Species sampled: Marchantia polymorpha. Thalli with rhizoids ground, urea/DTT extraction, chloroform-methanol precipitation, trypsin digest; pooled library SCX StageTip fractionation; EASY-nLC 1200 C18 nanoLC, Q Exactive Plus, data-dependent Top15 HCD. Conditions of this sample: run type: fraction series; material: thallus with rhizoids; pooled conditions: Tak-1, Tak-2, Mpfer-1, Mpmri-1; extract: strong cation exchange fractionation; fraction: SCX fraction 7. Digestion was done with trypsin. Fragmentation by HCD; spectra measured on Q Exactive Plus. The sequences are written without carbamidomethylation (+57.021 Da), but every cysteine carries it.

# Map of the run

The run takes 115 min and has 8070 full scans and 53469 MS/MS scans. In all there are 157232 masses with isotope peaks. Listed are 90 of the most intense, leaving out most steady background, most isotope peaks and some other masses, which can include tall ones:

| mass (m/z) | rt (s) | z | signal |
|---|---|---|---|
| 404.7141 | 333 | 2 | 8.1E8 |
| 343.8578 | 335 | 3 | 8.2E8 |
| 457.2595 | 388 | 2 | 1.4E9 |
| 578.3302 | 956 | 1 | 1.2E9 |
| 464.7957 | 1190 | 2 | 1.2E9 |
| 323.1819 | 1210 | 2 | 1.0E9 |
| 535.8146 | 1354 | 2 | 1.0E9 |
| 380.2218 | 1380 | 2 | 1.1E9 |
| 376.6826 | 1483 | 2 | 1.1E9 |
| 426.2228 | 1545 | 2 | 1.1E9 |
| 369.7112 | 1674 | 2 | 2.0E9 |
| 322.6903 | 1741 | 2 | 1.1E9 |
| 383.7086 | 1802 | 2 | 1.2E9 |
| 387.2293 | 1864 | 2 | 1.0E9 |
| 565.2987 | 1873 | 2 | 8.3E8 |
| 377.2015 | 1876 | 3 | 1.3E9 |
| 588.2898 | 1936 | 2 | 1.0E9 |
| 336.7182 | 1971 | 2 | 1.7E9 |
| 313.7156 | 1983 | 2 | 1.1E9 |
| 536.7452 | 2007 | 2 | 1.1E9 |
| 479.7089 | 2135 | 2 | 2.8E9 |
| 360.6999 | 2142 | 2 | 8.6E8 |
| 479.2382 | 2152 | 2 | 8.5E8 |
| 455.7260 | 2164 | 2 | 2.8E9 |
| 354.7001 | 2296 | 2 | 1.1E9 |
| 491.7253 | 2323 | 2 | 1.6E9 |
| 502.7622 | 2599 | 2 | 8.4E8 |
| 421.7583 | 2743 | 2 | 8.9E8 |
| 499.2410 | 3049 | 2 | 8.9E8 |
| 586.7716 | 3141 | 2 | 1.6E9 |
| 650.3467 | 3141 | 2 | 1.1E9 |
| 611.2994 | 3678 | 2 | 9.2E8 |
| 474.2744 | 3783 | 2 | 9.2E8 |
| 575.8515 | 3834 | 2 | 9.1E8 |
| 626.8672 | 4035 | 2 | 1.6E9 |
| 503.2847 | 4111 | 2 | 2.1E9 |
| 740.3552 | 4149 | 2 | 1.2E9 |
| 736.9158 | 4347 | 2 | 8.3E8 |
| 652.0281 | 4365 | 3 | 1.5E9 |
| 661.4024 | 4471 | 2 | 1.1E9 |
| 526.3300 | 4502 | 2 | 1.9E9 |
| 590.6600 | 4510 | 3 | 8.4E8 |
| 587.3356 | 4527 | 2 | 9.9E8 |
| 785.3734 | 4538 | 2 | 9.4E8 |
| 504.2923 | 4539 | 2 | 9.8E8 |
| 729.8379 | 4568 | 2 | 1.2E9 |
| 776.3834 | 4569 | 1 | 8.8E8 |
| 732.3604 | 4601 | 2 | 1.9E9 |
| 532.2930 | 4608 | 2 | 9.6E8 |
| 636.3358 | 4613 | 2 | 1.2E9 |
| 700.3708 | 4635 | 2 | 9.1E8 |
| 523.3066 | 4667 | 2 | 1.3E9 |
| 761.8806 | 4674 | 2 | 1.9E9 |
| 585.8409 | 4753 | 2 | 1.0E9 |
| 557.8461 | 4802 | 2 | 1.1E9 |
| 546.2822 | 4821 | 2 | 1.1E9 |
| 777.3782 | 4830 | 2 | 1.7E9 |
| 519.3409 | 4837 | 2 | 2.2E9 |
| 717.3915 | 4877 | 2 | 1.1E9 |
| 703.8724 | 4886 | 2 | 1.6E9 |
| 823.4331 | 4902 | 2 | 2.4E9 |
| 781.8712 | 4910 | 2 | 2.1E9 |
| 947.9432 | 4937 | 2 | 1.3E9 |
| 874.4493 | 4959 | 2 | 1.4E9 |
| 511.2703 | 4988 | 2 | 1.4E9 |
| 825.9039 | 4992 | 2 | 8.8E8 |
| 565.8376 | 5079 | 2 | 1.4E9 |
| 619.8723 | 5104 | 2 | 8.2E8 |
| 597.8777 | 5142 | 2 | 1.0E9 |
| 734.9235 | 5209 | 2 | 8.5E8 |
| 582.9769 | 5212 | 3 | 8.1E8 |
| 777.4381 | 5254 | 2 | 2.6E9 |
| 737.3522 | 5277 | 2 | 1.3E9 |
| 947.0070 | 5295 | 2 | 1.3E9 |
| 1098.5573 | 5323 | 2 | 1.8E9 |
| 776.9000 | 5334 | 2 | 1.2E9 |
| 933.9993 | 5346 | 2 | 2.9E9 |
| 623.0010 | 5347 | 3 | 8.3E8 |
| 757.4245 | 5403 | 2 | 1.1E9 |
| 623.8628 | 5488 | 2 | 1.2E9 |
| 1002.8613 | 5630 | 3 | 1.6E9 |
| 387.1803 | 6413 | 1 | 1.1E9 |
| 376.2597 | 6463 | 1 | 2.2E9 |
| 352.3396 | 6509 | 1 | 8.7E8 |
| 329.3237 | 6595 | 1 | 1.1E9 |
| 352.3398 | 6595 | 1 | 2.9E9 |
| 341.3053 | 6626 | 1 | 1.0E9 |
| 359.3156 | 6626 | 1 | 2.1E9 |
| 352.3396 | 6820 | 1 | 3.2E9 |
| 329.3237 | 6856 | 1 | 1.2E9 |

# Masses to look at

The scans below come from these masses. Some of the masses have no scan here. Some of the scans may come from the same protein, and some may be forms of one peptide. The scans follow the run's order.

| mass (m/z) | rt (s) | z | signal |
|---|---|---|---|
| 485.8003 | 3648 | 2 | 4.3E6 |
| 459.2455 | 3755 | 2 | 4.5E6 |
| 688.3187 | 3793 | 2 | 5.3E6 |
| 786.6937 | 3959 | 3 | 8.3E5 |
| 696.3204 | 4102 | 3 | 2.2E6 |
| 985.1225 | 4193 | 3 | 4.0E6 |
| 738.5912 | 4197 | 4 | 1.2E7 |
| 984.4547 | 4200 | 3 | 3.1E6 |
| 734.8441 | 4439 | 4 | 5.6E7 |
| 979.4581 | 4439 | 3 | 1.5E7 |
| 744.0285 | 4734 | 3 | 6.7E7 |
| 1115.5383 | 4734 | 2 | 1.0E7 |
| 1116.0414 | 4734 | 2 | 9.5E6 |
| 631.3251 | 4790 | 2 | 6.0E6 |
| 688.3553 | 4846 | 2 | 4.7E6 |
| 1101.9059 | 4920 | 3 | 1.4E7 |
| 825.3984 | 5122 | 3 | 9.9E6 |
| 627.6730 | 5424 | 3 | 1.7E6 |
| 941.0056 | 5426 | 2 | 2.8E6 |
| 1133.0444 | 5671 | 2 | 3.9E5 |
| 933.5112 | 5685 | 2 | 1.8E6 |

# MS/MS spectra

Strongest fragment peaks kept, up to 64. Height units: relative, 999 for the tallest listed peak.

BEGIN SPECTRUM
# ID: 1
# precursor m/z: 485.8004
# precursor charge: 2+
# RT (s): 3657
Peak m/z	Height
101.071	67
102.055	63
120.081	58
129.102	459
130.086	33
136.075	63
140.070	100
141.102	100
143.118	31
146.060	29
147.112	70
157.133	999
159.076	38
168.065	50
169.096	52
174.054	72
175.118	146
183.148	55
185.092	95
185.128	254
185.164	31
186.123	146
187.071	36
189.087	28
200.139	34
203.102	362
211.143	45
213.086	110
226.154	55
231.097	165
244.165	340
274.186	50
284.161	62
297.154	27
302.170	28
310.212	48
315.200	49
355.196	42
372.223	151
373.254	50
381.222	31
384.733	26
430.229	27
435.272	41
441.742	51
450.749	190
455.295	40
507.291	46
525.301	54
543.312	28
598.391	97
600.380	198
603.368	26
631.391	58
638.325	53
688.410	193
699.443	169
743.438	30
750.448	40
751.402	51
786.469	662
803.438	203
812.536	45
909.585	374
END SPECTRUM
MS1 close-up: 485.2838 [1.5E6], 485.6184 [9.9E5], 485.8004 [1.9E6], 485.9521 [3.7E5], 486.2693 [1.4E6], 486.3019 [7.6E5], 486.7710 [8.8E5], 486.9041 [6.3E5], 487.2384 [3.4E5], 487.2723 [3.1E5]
Candidate sequences:
* AISTLLGAPK: confident, 99%
Protein: CBM20 domain-containing protein (AXG93_4368s1430, A0A176VZ67)
Ion assignments: 129.102 is y1-H2O, 130.086 is y1-NH3, 147.112 is y1, 157.133 is a2, 185.128 is b2, 226.154 is y2-H2O, 244.165 is y2, 284.161 is int IST-H2O, 302.170 is int IST, 315.200 is y3, 355.196 is b4-H2O, 372.223 is y4, 384.733 is y8-H2O^2, 598.391 is y6, 699.443 is y7, 786.469 is y8
Another precursor seems to contribute: TEEGKPLVLNVVR/3 at m/z 485.28, with 175.118 is y1, 231.097 is b2, 274.186 is y2, 373.254 is y3, 600.380 is y5, 812.536 is y7, 909.585 is y8

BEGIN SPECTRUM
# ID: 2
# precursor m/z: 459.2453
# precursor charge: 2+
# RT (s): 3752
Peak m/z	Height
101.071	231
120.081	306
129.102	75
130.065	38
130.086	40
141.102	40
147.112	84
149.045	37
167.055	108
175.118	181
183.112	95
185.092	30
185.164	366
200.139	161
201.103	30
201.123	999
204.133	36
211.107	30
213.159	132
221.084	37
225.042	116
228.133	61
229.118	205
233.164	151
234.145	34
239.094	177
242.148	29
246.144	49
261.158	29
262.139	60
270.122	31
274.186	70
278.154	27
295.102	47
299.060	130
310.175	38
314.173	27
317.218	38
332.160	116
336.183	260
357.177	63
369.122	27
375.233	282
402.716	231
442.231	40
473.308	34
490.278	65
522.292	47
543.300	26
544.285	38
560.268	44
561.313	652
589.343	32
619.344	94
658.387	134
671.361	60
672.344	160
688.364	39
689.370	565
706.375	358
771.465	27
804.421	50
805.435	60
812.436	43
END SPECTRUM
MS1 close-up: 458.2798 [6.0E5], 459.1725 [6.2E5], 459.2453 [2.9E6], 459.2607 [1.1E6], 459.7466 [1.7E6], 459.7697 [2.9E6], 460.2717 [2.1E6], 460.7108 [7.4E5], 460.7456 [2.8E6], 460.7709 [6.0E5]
Candidate sequences:
* DLQWTVR: confident, 99%
Protein: CBM20 domain-containing protein (AXG93_4368s1430, A0A176VZ67)
Ion assignments: 101.071 is imm(Q), 175.118 is y1, 201.123 is a2, 211.107 is b2-H2O, 229.118 is b2, 242.148 is int LQ, 274.186 is y2, 336.183 is y5-H2O^2, 357.177 is b3, 375.233 is y3, 543.300 is y4-H2O, 544.285 is y4-NH3, 561.313 is y4, 671.361 is y5-H2O, 672.344 is y5-NH3, 689.370 is y5
Another precursor seems to contribute: FLNAGVLGK/2 at m/z 459.77, with 147.112 is y1, 204.133 is y2, 261.158 is b2, 317.218 is y3, 473.308 is y5, 658.387 is y7, 771.465 is y8

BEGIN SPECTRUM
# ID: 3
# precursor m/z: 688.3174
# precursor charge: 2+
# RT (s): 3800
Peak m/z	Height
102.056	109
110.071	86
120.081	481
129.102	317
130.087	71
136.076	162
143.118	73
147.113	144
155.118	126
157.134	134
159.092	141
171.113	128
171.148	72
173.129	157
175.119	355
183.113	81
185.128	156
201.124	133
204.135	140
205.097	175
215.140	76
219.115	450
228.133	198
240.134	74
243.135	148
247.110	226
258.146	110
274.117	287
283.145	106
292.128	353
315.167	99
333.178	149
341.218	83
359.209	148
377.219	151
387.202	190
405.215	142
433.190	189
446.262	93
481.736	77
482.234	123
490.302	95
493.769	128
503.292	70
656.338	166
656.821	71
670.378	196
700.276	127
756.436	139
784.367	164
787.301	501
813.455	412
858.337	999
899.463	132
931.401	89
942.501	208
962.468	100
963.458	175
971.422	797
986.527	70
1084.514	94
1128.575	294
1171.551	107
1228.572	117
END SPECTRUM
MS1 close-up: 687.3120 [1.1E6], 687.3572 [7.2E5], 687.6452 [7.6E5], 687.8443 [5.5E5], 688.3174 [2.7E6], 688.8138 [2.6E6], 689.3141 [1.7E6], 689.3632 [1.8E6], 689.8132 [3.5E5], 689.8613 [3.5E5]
Candidate sequences:
* FGSIIASCSYDR: confident, 99%
Protein: Uncharacterized protein (AXG93_1520s1340, A0A176VGI3)
Ion assignments: 120.081 is imm(F), 136.076 is imm(Y), 157.134 is int IA-CO, 173.129 is int SI-CO, 175.119 is y1, 183.113 is int SI-H2O, 185.128 is int IA, 201.124 is int SI, 205.097 is b2, 240.134 is int GSI-H2O, 258.146 is int GSI, 274.117 is b3-H2O, 292.128 is b3, 377.219 is a4, 387.202 is b4-H2O, 405.215 is b4, 700.276 is y5, 787.301 is y6, 858.337 is y7, 971.422 is y8, 1084.514 is y9, 1171.551 is y10, 1228.572 is y11

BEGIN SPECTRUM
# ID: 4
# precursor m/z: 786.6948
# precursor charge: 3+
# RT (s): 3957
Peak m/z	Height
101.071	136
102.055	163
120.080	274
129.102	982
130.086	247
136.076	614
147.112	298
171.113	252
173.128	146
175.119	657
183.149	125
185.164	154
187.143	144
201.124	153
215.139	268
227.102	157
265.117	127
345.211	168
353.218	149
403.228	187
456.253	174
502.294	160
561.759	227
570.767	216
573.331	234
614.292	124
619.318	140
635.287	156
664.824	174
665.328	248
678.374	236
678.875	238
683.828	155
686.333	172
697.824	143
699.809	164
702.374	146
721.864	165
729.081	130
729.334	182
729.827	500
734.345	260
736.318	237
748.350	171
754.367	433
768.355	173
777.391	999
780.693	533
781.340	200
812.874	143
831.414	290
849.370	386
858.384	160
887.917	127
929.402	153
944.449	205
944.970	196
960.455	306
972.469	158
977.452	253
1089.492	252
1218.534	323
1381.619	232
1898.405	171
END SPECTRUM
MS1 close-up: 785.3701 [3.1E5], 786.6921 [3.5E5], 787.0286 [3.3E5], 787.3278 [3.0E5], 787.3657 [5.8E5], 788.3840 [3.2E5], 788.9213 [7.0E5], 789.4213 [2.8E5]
Candidate sequences:
* DRLAYDDKYEEEEEAVVER: confident, 99%
Protein: Chalcone-flavonone isomerase family protein (AXG93_606s1040, A0A176VJG8)
Ion assignments: 102.055 is imm(E), 136.076 is imm(Y), 175.119 is y1, 403.228 is y3, 456.253 is b4, 502.294 is y4, 561.759 is b9-H2O^2, 570.767 is b9^2, 573.331 is y5, 619.318 is b5, 635.287 is b10^2, 699.809 is b11^2, 702.374 is y6, 734.345 is b6, 748.350 is y18^3, 780.693 is p-H2O^3, 812.874 is y13^2, 831.414 is y7, 849.370 is b7, 960.455 is y8, 977.452 is b8, 1089.492 is y9, 1218.534 is y10, 1381.619 is y11

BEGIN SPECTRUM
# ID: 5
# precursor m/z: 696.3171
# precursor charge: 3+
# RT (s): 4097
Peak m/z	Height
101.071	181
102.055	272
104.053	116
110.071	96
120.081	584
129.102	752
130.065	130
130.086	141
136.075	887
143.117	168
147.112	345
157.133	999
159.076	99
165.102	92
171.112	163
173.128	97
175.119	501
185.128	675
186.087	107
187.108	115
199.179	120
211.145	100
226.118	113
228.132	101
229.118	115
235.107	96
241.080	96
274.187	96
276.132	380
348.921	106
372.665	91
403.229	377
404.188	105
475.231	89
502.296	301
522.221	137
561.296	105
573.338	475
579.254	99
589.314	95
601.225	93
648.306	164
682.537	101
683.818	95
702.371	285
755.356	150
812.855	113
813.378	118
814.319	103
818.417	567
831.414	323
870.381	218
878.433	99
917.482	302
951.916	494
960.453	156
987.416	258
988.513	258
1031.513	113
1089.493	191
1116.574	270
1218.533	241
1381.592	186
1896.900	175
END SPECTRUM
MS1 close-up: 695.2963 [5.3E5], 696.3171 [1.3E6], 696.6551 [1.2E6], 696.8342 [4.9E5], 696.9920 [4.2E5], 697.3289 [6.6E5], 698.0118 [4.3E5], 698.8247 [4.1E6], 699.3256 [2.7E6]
Relative to scan 4, this peptide measures about 271.13 Da lighter. The peaks in common include scan 4's y5, y6, y7, y8, y9, y10, y11 and y13^2.
Candidate sequences:
* LAYDDKYEEEEEAVVER: confident, 99%
Protein: Chalcone-flavonone isomerase family protein (AXG93_606s1040, A0A176VJG8)
Ion assignments: 102.055 is imm(E), 136.075 is imm(Y), 143.117 is int AV-CO, 157.133 is a2, 171.112 is int AV, 175.119 is y1, 185.128 is b2, 229.118 is int VE, 235.107 is int AY, 403.229 is y3, 502.296 is y4, 573.338 is y5, 702.371 is y6, 755.356 is y12^2, 812.855 is y13^2, 831.414 is y7, 870.381 is y14^2, 951.916 is y15^2, 960.453 is y8, 987.416 is y16^2, 1089.493 is y9, 1218.533 is y10, 1381.592 is y11
Another precursor seems to contribute: FQQAVGIALECR/2 at m/z 696.36, with 276.132 is b2, 404.188 is b3, 648.306 is y5, 818.417 is y7, 917.482 is y8, 988.513 is y9, 1116.574 is y10

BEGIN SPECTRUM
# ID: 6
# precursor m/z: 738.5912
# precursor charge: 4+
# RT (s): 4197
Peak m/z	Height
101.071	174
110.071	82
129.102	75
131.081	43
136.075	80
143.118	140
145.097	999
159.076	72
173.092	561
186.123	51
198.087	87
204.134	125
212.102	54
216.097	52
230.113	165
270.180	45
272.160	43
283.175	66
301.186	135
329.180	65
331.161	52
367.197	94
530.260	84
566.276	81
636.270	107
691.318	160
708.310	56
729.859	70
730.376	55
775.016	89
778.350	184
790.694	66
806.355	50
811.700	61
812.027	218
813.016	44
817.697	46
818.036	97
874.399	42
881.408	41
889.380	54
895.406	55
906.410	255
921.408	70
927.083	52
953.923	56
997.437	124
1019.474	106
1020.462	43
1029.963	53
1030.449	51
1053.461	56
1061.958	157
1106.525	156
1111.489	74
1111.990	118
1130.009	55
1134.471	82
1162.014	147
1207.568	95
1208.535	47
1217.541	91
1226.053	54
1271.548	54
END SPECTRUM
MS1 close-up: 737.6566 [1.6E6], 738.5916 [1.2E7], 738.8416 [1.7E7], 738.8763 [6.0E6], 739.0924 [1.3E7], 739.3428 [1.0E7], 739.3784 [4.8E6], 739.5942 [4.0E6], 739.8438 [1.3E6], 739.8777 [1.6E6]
Candidate sequences:
* TAGTGIQTVESGHQDVVHDVQM[Oxidation]DYYGK: confident, 99%
Protein: Uncharacterized protein (AXG93_1520s1340, A0A176VGI3)
Ion assignments: 101.071 is imm(Q), 110.071 is imm(H), 129.102 is y1-H2O, 131.081 is int GT-CO, 136.075 is imm(Y), 145.097 is a2, 159.076 is int GT, 173.092 is b2, 186.123 is y2-H2O, 198.087 is int GTG-H2O, 204.134 is y2, 212.102 is b3-H2O, 216.097 is int GTG, 230.113 is b3, 272.160 is int TGI, 329.180 is int QTV, 331.161 is b4, 367.197 is y3, 530.260 is y4, 636.270 is y10^2, 708.310 is y18^3, 730.376 is b8, 775.016 is y20^3, 817.697 is y21^3, 818.036 is y21^3 iso1, 874.399 is y23^3, 927.083 is y25^3, 953.923 is y16^2, 997.437 is y17^2, 1029.963 is y18-CH4SO^2, 1061.958 is y18^2, 1111.489 is y19^2, 1111.990 is y19^2 iso1, 1134.471 is y9, 1162.014 is y20^2, 1217.541 is y21-NH3^2, 1226.053 is y21^2, 1271.548 is y10
Another precursor seems to contribute: VGLTSIQSGMDNVR/2 at m/z 738.88, with 270.180 is b3, 691.318 is y6, 778.350 is y7, 906.410 is y8, 1106.525 is y10, 1207.568 is y11

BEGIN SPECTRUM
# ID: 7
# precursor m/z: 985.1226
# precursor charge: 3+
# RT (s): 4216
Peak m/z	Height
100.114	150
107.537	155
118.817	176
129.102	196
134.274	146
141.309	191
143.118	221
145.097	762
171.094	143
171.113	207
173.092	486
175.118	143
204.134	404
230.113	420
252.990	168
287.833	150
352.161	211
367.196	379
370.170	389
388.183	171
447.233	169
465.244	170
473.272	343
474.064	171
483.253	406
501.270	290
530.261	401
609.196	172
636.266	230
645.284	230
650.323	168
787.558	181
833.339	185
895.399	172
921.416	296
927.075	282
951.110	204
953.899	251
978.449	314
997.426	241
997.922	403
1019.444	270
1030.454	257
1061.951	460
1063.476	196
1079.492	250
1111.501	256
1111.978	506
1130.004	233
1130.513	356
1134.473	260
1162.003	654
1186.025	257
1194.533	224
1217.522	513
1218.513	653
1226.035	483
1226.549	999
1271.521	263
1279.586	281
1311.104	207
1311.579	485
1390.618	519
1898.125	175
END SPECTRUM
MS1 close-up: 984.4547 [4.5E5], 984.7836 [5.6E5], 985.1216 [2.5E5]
Candidate sequences:
* TAGTGIQTVESGHQDVVHDVQM[Oxidation]DYYGK via the M+2 peak: probable, 95%
Protein: Uncharacterized protein (AXG93_1520s1340, A0A176VGI3)
Ion assignments: 129.102 is y1-H2O, 143.118 is int GI-CO, 145.097 is a2, 171.113 is int GI, 173.092 is b2, 204.134 is y2, 230.113 is b3, 352.161 is int VHD, 367.196 is y3, 370.170 is b5-H2O, 388.183 is b5, 473.272 is a6, 483.253 is b6-H2O, 501.270 is b6, 530.261 is y4, 636.266 is y10^2, 645.284 is y5, 978.449 is p-H2O^3, 997.426 is y17^2, 997.922 is y17^2 iso1, 1019.444 is y8, 1061.951 is y18^2, 1079.492 is y19-CH4SO^2, 1111.501 is y19^2, 1134.473 is y9, 1162.003 is y20^2, 1217.522 is y21-NH3^2, 1226.035 is y21^2, 1271.521 is y10, 1311.104 is y23^2

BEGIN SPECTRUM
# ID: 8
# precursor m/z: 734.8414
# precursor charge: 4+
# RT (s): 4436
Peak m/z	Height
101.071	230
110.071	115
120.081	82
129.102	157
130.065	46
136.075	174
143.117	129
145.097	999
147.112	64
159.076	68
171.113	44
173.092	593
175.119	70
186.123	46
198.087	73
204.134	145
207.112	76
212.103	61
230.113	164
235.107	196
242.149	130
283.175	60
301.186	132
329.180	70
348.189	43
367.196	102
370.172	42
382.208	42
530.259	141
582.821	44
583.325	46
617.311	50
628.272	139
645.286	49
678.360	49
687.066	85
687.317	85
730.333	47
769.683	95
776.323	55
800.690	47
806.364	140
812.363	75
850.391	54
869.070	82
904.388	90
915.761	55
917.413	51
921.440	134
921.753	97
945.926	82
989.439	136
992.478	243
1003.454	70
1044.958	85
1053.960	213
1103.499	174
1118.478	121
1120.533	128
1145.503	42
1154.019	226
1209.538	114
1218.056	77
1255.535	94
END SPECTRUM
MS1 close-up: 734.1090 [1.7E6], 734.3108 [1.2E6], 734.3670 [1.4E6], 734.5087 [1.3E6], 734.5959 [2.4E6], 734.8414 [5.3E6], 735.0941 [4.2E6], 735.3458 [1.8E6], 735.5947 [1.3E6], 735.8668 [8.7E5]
Candidate sequences:
* TAGTGIQTVESGHQDVVHDVQMDYYGK via the M+1 peak: probable, 85%
* TAGTGIQ[Deamidated]TVESGHQDVVHDVQMDYYGK: unlikely, 10%
The extra dalton could be deamidation or an isotope peak.
Protein: Uncharacterized protein (AXG93_1520s1340, A0A176VGI3)
Ion assignments (first sequence): 101.071 is imm(Q), 110.071 is imm(H), 129.102 is y1-H2O, 136.075 is imm(Y), 143.117 is int GI-CO, 145.097 is a2, 147.112 is y1, 159.076 is int GT, 171.113 is int GI, 173.092 is b2, 186.123 is y2-H2O, 204.134 is y2, 212.103 is b3-H2O, 230.113 is b3, 242.149 is int IQ, 329.180 is int QTV, 367.196 is y3, 370.172 is b5-H2O, 530.259 is y4, 628.272 is y10^2, 645.286 is y5, 730.333 is p-NH3^4, 769.683 is y20^3, 776.323 is y6, 812.363 is y21^3, 869.070 is y23^3, 904.388 is y7, 917.413 is y15^2, 921.753 is y25^3, 945.926 is y16^2, 989.439 is y17^2, 1003.454 is y8, 1044.958 is y18-H2O^2, 1053.960 is y18^2, 1103.499 is y19^2, 1118.478 is y9, 1145.503 is y20-NH3^2, 1154.019 is y20^2, 1209.538 is y21-NH3^2, 1218.056 is y21^2, 1255.535 is y10

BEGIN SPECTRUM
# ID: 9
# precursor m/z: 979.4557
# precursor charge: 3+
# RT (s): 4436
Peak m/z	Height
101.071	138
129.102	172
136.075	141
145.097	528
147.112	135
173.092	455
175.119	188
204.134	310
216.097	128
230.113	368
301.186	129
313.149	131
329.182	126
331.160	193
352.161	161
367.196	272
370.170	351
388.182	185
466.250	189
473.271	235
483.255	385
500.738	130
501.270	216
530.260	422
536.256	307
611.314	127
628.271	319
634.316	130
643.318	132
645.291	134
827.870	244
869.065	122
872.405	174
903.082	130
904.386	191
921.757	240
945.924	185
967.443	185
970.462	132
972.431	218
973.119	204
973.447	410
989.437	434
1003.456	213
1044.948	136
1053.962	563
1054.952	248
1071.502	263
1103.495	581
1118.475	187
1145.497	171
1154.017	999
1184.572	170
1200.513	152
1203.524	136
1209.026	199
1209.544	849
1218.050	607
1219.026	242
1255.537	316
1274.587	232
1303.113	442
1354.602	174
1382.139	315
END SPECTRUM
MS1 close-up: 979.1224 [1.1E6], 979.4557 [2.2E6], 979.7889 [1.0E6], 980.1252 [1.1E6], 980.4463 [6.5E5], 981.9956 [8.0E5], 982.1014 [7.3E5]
Candidate sequences:
* TAGTGIQTVESGHQDVVHDVQMDYYGK via the M+1 peak: confident, 99%
Protein: Uncharacterized protein (AXG93_1520s1340, A0A176VGI3)
Ion assignments: 101.071 is imm(Q), 129.102 is y1-H2O, 136.075 is imm(Y), 145.097 is a2, 147.112 is y1, 173.092 is b2, 204.134 is y2, 216.097 is int GTG, 230.113 is b3, 313.149 is b4-H2O, 329.182 is int QTV, 331.160 is b4, 352.161 is int VHD, 367.196 is y3, 370.170 is b5-H2O, 388.182 is b5, 473.271 is a6, 483.255 is b6-H2O, 501.270 is b6, 530.260 is y4, 611.314 is b7-H2O, 628.271 is y10^2, 645.291 is y5, 904.386 is y7, 921.757 is y25^3, 945.924 is y16^2, 973.119 is p-H2O^3, 973.447 is p-NH3^3, 989.437 is y17^2, 1003.456 is y8, 1044.948 is y18-H2O^2, 1053.962 is y18^2, 1071.502 is b21-H2O^2, 1103.495 is y19^2, 1118.475 is y9, 1145.497 is y20-NH3^2, 1154.017 is y20^2, 1209.544 is y21-NH3^2, 1218.050 is y21^2, 1255.537 is y10, 1274.587 is y22^2, 1303.113 is y23^2, 1354.602 is y11, 1382.139 is y25^2

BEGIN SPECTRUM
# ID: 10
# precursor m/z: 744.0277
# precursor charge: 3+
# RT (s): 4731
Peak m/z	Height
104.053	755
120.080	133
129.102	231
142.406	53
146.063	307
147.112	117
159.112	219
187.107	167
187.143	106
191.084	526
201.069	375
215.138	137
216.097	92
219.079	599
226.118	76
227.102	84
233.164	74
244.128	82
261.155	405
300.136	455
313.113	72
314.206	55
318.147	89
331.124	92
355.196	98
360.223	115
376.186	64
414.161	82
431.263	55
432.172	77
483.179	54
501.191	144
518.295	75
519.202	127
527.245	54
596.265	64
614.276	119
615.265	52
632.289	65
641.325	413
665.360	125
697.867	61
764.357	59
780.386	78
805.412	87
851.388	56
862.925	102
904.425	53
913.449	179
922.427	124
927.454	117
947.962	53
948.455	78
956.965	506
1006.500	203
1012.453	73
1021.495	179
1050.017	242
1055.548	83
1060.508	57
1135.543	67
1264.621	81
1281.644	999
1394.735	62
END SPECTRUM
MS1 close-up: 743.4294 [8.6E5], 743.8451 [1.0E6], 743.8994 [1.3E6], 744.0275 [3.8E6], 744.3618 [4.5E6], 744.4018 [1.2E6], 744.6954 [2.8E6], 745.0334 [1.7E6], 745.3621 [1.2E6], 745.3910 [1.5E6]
Candidate sequences:
* MSVSTDNTIPEKFDFSAVNK: confident, 99%
Protein: Chalcone-flavonone isomerase family protein (AXG93_606s1040, A0A176VJG8)
Ion assignments: 104.053 is imm(M), 120.080 is imm(F), 129.102 is y1-H2O, 147.112 is y1, 159.112 is int SV-CO, 187.107 is int SV, 187.143 is int TI-CO, 191.084 is a2, 201.069 is b2-H2O, 215.138 is int TI, 216.097 is int NT, 219.079 is b2, 227.102 is int PE, 244.128 is y2-NH3, 261.155 is y2, 300.136 is b3-H2O, 313.113 is int TDN-H2O, 318.147 is b3, 331.124 is int TDN, 355.196 is int PEK, 360.223 is y3, 431.263 is y4, 432.172 is int TDNT, 518.295 is y5, 641.325 is y11^2, 665.360 is y6, 697.867 is y12^2, 764.357 is int PEKFDF, 780.386 is y7, 805.412 is y14^2, 862.925 is y15^2, 913.449 is y16^2, 927.454 is y8, 947.962 is y17-H2O^2, 948.455 is y17-NH3^2, 956.965 is y17^2, 1006.500 is y18^2, 1050.017 is y19^2, 1055.548 is y9, 1264.621 is y11-NH3, 1281.644 is y11, 1394.735 is y12

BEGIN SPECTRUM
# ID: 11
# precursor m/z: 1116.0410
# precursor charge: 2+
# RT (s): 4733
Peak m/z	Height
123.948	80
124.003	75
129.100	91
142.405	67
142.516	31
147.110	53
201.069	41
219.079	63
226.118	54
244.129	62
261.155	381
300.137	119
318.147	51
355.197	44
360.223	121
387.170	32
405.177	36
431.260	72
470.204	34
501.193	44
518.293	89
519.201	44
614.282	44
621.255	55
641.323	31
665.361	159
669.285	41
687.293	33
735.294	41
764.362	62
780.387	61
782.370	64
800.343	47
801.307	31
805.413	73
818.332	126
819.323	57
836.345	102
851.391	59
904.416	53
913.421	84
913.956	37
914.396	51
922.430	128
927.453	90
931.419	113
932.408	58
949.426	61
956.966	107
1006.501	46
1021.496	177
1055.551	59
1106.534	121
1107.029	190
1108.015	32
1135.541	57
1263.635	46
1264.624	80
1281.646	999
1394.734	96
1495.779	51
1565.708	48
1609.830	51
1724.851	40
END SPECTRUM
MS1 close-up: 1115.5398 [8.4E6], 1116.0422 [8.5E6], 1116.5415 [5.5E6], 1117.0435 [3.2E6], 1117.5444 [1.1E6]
Candidate sequences:
* MSVSTDNTIPEKFDFSAVNK via the M+1 peak: confident, 99%
Protein: Chalcone-flavonone isomerase family protein (AXG93_606s1040, A0A176VJG8)
Ion assignments: 129.100 is y1-H2O, 147.110 is y1, 201.069 is b2-H2O, 219.079 is b2, 244.129 is y2-NH3, 261.155 is y2, 300.137 is b3-H2O, 318.147 is b3, 355.197 is int PEK, 360.223 is y3, 387.170 is b4-H2O, 405.177 is b4, 431.260 is y4, 518.293 is y5, 621.255 is b6, 641.323 is y11^2, 665.361 is y6, 735.294 is b7, 764.362 is int PEKFDF, 780.387 is y7, 805.413 is y14^2, 818.332 is b8-H2O, 819.323 is b8-NH3, 836.345 is b8, 927.453 is y8, 931.419 is b9-H2O, 932.408 is b9-NH3, 949.426 is b9, 956.966 is y17^2, 1006.501 is y18^2, 1055.551 is y9, 1106.534 is p-H2O^2, 1107.029 is p-NH3^2, 1263.635 is y11-H2O, 1264.624 is y11-NH3, 1281.646 is y11, 1394.734 is y12, 1495.779 is y13, 1565.708 is b14, 1609.830 is y14, 1724.851 is y15

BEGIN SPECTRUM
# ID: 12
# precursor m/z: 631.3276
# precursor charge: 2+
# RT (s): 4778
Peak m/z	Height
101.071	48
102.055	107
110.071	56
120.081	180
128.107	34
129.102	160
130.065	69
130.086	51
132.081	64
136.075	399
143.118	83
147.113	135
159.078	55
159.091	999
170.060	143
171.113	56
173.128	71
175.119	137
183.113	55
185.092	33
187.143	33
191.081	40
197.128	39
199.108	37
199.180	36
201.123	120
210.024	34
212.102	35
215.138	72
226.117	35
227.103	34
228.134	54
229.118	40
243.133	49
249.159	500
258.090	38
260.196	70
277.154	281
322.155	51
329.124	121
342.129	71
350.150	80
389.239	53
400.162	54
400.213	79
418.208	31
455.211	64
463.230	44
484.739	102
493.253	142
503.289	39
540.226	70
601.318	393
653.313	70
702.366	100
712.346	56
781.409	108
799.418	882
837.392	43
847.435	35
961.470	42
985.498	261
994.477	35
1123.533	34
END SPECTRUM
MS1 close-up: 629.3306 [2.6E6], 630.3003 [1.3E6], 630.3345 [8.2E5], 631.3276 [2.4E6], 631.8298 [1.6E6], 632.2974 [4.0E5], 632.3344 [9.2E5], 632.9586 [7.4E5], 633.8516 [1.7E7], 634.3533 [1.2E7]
Candidate sequences:
* IYWPTPDEIK: confident, 99%
Protein: Chalcone-flavonone isomerase family protein (AXG93_606s1040, A0A176VJG8)
Ion assignments: 102.055 is imm(E), 129.102 is y1-H2O, 130.086 is y1-NH3, 136.075 is imm(Y), 147.113 is y1, 159.091 is imm(W), 171.113 is int PT-CO, 199.108 is int PT, 215.138 is int EI-CO, 243.133 is int EI, 249.159 is a2, 260.196 is y2, 277.154 is b2, 322.155 is int YW-CO, 342.129 is int PDE, 350.150 is int YW, 389.239 is y3, 400.213 is y7^2, 455.211 is int PDEI, 463.230 is b3, 484.739 is y8-NH3^2, 493.253 is y8^2, 540.226 is int PTPDE, 601.318 is y5, 653.313 is int PTPDEI, 702.366 is y6, 781.409 is y7-H2O, 799.418 is y7, 985.498 is y8

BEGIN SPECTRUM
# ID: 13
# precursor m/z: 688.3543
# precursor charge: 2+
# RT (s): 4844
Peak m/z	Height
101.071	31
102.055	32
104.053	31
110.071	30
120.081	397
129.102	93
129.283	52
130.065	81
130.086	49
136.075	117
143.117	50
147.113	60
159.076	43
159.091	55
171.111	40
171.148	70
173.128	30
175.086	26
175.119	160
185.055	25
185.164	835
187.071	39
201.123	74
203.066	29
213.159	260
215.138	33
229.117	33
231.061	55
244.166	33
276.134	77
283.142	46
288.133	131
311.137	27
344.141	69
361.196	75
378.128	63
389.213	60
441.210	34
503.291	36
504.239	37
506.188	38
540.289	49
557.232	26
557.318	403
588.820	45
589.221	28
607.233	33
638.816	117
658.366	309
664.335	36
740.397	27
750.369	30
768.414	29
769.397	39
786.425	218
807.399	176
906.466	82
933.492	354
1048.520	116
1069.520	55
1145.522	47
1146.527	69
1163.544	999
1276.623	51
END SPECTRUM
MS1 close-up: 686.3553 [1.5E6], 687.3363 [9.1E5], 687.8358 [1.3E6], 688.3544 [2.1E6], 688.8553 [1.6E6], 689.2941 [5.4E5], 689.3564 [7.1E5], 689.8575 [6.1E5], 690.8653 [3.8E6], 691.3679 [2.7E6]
Candidate sequences:
* VLN[Deamidated]DFQTPVWR: confident, 99%
Protein: Uncharacterized protein (AXG93_1520s1340, A0A176VGI3)
Ion assignments: 101.071 is imm(Q), 120.081 is imm(F), 159.091 is imm(W), 175.119 is y1, 185.164 is a2, 201.123 is int LN[Deamidated]-CO, 203.066 is int N[Deamidated]D-CO, 213.159 is b2, 229.117 is int LN[Deamidated], 231.061 is int N[Deamidated]D, 276.134 is int FQ, 361.196 is y2, 378.128 is int N[Deamidated]DF, 506.188 is int N[Deamidated]DFQ, 540.289 is y4-NH3, 557.318 is y4, 638.816 is y10^2, 658.366 is y5, 768.414 is y6-H2O, 769.397 is y6-NH3, 786.425 is y6, 933.492 is y7, 1048.520 is y8, 1146.527 is y9-NH3, 1163.544 is y9, 1276.623 is y10

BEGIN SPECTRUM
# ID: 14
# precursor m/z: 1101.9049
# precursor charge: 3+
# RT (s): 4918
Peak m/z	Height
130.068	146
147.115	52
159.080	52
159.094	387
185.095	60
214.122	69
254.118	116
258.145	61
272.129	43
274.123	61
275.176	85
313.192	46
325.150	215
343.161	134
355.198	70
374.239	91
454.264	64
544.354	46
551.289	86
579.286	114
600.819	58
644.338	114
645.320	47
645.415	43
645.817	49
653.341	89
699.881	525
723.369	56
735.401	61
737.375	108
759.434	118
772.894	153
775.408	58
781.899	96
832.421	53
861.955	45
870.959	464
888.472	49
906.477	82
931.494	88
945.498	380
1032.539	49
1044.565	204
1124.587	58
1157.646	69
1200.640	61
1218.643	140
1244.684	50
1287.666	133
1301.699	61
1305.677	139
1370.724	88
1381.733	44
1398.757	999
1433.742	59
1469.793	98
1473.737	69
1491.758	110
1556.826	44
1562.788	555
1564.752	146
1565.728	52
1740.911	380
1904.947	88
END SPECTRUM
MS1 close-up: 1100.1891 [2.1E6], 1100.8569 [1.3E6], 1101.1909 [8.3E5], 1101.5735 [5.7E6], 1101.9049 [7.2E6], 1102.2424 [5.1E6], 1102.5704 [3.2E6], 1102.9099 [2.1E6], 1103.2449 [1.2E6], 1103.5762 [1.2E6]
Candidate sequences:
* IEQAHPVGVTSVSWAPSSAPGSLVGENTGLVQK via the M+1 peak: confident, 99%
Protein: Uncharacterized protein (AXG93_1520s1340, A0A176VGI3)
Ion assignments: 258.145 is y2-NH3, 343.161 is int APSS, 355.198 is int PGSL, 374.239 is y3, 454.264 is int PVGVT, 551.289 is b11-H2O^2, 579.286 is b5, 600.819 is b12-H2O^2, 644.338 is b13-H2O^2, 653.341 is b13^2, 699.881 is y14^2, 735.401 is y15^2, 737.375 is b14-H2O^2, 759.434 is y7, 772.894 is b15-H2O^2, 775.408 is b7, 781.899 is b15^2, 861.955 is y18-H2O^2, 870.959 is y18^2, 888.472 is y8, 906.477 is y19^2, 931.494 is b9, 945.498 is y9, 1032.539 is b10, 1044.565 is y10, 1157.646 is y11, 1200.640 is b12-H2O, 1218.643 is b12, 1244.684 is y12, 1287.666 is b13-H2O, 1301.699 is y13, 1305.677 is b13, 1381.733 is y14-NH3, 1398.757 is y14, 1469.793 is y15, 1473.737 is b14-H2O, 1491.758 is b14, 1556.826 is y16, 1562.788 is b15, 1740.911 is y18, 1904.947 is b19

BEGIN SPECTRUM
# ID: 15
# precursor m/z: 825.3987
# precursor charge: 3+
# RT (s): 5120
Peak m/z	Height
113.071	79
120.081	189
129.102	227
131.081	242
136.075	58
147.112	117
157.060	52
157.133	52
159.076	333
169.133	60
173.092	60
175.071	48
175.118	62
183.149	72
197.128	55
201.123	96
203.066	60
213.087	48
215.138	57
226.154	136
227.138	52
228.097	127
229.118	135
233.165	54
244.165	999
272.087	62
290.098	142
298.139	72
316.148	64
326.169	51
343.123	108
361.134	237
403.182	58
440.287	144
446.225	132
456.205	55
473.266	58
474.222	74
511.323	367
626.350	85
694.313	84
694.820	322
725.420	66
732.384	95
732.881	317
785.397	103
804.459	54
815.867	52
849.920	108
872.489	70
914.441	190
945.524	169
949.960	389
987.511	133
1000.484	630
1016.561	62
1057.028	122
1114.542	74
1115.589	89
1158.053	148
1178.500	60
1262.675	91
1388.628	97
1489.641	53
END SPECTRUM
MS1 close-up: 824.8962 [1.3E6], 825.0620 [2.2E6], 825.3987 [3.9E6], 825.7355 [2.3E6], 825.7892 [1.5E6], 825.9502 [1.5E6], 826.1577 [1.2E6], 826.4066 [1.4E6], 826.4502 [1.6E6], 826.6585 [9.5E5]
Candidate sequences:
* ASSDLTAEESGYFKDFVDAPVPK via the M+1 peak: confident, 99%
Protein: Chalcone-flavonone isomerase family protein (AXG93_606s1040, A0A176VJG8)
Ion assignments: 120.081 is imm(F), 129.102 is y1-H2O, 131.081 is a2, 136.075 is imm(Y), 147.112 is y1, 157.060 is int SS-H2O, 159.076 is b2, 169.133 is int PV-CO, 173.092 is int TA, 175.071 is int SS, 197.128 is int PV, 201.123 is int DL-CO, 203.066 is int SD, 215.138 is int LT, 226.154 is y2-H2O, 227.138 is y2-NH3, 228.097 is b3-H2O, 229.118 is int DL, 244.165 is y2, 272.087 is int SSD-H2O, 290.098 is int SSD, 298.139 is int SDL-H2O, 316.148 is int SDL, 343.123 is b4-H2O, 361.134 is b4, 403.182 is int SSDL, 440.287 is y4, 446.225 is a5, 456.205 is b5-H2O, 474.222 is b5, 511.323 is y5, 626.350 is y6, 725.420 is y7, 732.881 is y13-H2O^2, 785.397 is y14^2, 849.920 is y15^2, 872.489 is y8, 914.441 is y16^2, 949.960 is y17^2, 987.511 is y9, 1000.484 is y18^2, 1057.028 is y19^2, 1114.542 is y20^2, 1158.053 is y21^2, 1262.675 is y11

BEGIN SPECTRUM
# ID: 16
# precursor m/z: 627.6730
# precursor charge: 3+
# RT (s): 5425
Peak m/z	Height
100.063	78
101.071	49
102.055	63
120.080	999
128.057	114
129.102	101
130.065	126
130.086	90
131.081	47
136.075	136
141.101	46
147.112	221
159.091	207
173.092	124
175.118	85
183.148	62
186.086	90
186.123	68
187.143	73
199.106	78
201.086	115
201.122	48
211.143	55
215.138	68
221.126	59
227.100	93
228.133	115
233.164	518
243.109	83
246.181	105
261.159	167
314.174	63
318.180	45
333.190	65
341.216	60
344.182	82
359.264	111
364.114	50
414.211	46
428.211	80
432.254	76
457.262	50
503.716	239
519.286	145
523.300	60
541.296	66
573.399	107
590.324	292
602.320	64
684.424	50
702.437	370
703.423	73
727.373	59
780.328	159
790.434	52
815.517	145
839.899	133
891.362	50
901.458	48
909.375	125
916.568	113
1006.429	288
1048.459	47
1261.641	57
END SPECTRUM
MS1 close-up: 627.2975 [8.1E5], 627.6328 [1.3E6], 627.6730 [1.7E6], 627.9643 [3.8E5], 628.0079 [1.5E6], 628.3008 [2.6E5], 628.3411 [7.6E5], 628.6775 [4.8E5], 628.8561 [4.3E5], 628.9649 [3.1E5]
Candidate sequences:
* FLGQGVTDM[Oxidation]TIETILVK: confident, 99%
Protein: Chalcone-flavonone isomerase family protein (AXG93_606s1040, A0A176VJG8)
Ion assignments: 101.071 is imm(Q), 102.055 is imm(E), 120.080 is imm(F), 129.102 is y1-H2O, 130.086 is y1-NH3, 147.112 is y1, 186.086 is int GQ, 187.143 is int TI-CO, 201.122 is int VT, 215.138 is int TI, 233.164 is a2, 243.109 is int GQG, 246.181 is y2, 261.159 is b2, 318.180 is b3, 344.182 is int TIE, 359.264 is y3, 364.114 is int TDM[Oxidation], 457.262 is int IETI, 523.300 is y9-H2O^2, 573.399 is y5, 684.424 is y6-H2O, 702.437 is y6, 815.517 is y7, 916.568 is y8
Another precursor seems to contribute: AEINLWFPEGTCEWK/3 at m/z 627.30, with 201.086 is b2, 333.190 is y2, 428.211 is b4, 541.296 is b5, 727.373 is b6, 780.328 is y6, 909.375 is y7, 1006.429 is y8

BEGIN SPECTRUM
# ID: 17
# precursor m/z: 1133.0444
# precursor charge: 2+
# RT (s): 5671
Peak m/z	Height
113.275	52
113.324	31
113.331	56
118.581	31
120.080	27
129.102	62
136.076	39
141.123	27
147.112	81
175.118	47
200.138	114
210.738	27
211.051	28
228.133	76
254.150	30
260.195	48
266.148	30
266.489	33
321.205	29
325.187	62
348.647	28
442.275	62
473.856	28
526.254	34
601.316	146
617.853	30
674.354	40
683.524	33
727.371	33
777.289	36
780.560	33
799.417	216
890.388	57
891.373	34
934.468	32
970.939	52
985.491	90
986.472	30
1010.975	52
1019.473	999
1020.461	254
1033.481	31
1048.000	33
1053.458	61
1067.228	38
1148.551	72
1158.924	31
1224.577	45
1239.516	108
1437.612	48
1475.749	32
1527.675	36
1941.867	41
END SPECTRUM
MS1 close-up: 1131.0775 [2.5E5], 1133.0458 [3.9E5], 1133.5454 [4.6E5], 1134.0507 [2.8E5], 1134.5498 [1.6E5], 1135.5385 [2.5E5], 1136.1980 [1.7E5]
Against scan 12, the neutral mass is about 1003.43 Da heavier. Recurring here: scan 12's y1, y2, y5, y7 and y8.
Candidate sequences:
* NLPPGSCMFIYWPTPDEIK: probable, 90%
Protein: Chalcone-flavonone isomerase family protein (AXG93_606s1040, A0A176VJG8)
Ion assignments: 120.080 is imm(F), 129.102 is y1-H2O, 136.076 is imm(Y), 147.112 is y1, 200.138 is a2, 228.133 is b2, 260.195 is y2, 325.187 is b3, 601.316 is y5, 799.417 is y7, 970.939 is y16^2, 985.491 is y8, 1019.473 is y17^2, 1148.551 is y9

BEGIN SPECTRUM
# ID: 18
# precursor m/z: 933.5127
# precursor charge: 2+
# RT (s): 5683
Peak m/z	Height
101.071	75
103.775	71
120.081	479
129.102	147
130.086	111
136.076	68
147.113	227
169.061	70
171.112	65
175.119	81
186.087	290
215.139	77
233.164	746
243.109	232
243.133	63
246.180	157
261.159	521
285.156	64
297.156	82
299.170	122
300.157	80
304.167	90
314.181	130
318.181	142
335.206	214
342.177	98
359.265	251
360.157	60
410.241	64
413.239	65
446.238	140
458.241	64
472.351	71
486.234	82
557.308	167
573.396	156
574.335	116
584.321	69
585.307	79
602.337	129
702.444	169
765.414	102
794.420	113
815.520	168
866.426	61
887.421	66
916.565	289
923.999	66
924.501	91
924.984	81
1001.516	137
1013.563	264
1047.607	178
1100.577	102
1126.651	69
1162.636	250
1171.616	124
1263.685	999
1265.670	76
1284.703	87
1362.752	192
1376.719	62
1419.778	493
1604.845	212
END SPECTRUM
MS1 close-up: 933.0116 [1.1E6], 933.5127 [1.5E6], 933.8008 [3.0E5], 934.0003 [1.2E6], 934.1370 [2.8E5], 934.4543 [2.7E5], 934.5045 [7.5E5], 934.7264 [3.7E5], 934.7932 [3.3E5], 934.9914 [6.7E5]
Candidate sequences:
* FLGQGVTDMTIETILVK via the M+1 peak: confident, 99%
Protein: Chalcone-flavonone isomerase family protein (AXG93_606s1040, A0A176VJG8)
Ion assignments: 101.071 is imm(Q), 120.081 is imm(F), 129.102 is y1-H2O, 130.086 is y1-NH3, 147.113 is y1, 171.112 is int LG, 186.087 is int GQ, 215.139 is int TI, 233.164 is a2, 243.109 is int GQG, 243.133 is int IE, 246.180 is y2, 261.159 is b2, 285.156 is int QGV, 299.170 is int LGQ, 318.181 is b3, 342.177 is int GQGV, 359.265 is y3, 446.238 is b4, 472.351 is y4, 486.234 is b5-NH3, 573.396 is y5, 584.321 is b6-H2O, 585.307 is b6-NH3, 702.444 is y6, 765.414 is y14-H2O^2, 794.420 is y15-NH3^2, 815.520 is y7, 916.565 is y8, 923.999 is p-H2O^2, 924.501 is p-NH3^2, 1047.607 is y9, 1162.636 is y10, 1263.685 is y11, 1362.752 is y12, 1419.778 is y13, 1604.845 is y15

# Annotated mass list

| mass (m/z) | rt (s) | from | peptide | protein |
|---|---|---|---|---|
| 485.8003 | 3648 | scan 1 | AISTLLGAPK | CBM20 domain-containing protein (A0A176VZ67) |
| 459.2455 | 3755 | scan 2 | DLQWTVR | CBM20 domain-containing protein (A0A176VZ67) |
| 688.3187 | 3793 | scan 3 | FGSIIASCSYDR | Uncharacterized protein (A0A176VGI3) |
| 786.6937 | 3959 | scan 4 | DRLAYDDKYEEEEEAVVER | Chalcone-flavonone isomerase family protein (A0A176VJG8) |
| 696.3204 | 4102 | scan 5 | LAYDDKYEEEEEAVVER | Chalcone-flavonone isomerase family protein (A0A176VJG8) |
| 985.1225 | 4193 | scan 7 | TAGTGIQTVESGHQDVVHDVQM[Oxidation]DYYGK via the M+2 peak | Uncharacterized protein (A0A176VGI3) |
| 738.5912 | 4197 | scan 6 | TAGTGIQTVESGHQDVVHDVQM[Oxidation]DYYGK | Uncharacterized protein (A0A176VGI3) |
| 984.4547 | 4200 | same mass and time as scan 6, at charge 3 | TAGTGIQTVESGHQDVVHDVQM[Oxidation]DYYGK | Uncharacterized protein (A0A176VGI3) |
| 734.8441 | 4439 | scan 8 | TAGTGIQTVESGHQDVVHDVQMDYYGK via the M+1 peak | Uncharacterized protein (A0A176VGI3) |
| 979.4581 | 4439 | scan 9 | TAGTGIQTVESGHQDVVHDVQMDYYGK via the M+1 peak | Uncharacterized protein (A0A176VGI3) |
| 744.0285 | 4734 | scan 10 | MSVSTDNTIPEKFDFSAVNK | Chalcone-flavonone isomerase family protein (A0A176VJG8) |
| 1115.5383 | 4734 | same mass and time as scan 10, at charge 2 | MSVSTDNTIPEKFDFSAVNK | Chalcone-flavonone isomerase family protein (A0A176VJG8) |
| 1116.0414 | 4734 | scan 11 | MSVSTDNTIPEKFDFSAVNK via the M+1 peak | Chalcone-flavonone isomerase family protein (A0A176VJG8) |
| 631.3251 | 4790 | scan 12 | IYWPTPDEIK | Chalcone-flavonone isomerase family protein (A0A176VJG8) |
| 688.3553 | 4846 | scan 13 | VLN[Deamidated]DFQTPVWR | Uncharacterized protein (A0A176VGI3) |
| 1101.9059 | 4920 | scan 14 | IEQAHPVGVTSVSWAPSSAPGSLVGENTGLVQK via the M+1 peak | Uncharacterized protein (A0A176VGI3) |
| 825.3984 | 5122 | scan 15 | ASSDLTAEESGYFKDFVDAPVPK via the M+1 peak | Chalcone-flavonone isomerase family protein (A0A176VJG8) |
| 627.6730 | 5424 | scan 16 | FLGQGVTDM[Oxidation]TIETILVK | Chalcone-flavonone isomerase family protein (A0A176VJG8) |
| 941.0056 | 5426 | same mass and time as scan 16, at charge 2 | FLGQGVTDM[Oxidation]TIETILVK | Chalcone-flavonone isomerase family protein (A0A176VJG8) |
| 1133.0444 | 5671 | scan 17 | NLPPGSCMFIYWPTPDEIK | Chalcone-flavonone isomerase family protein (A0A176VJG8) |
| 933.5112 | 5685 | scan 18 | FLGQGVTDMTIETILVK via the M+1 peak | Chalcone-flavonone isomerase family protein (A0A176VJG8) |

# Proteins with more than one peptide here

- Scans 1 and 2: 2 peptides of CBM20 domain-containing protein (AXG93_4368s1430, A0A176VZ67). These scans cover residues 387-403 of its 407 residues.
- Scans 3, 6, 7, 8, 9, 13 and 14: 4 peptides of Uncharacterized protein (AXG93_1520s1340, A0A176VGI3). These scans cover residues 2-28, 74-85, 150-182 and 258-268 of its 335 residues.
- Scans 4, 5, 10, 11, 12, 15, 16, 17 and 18: 7 peptides of Chalcone-flavonone isomerase family protein (AXG93_606s1040, A0A176VJG8). These scans cover residues 52-68, 91-113, 138-156 and 165-203 of its 236 residues.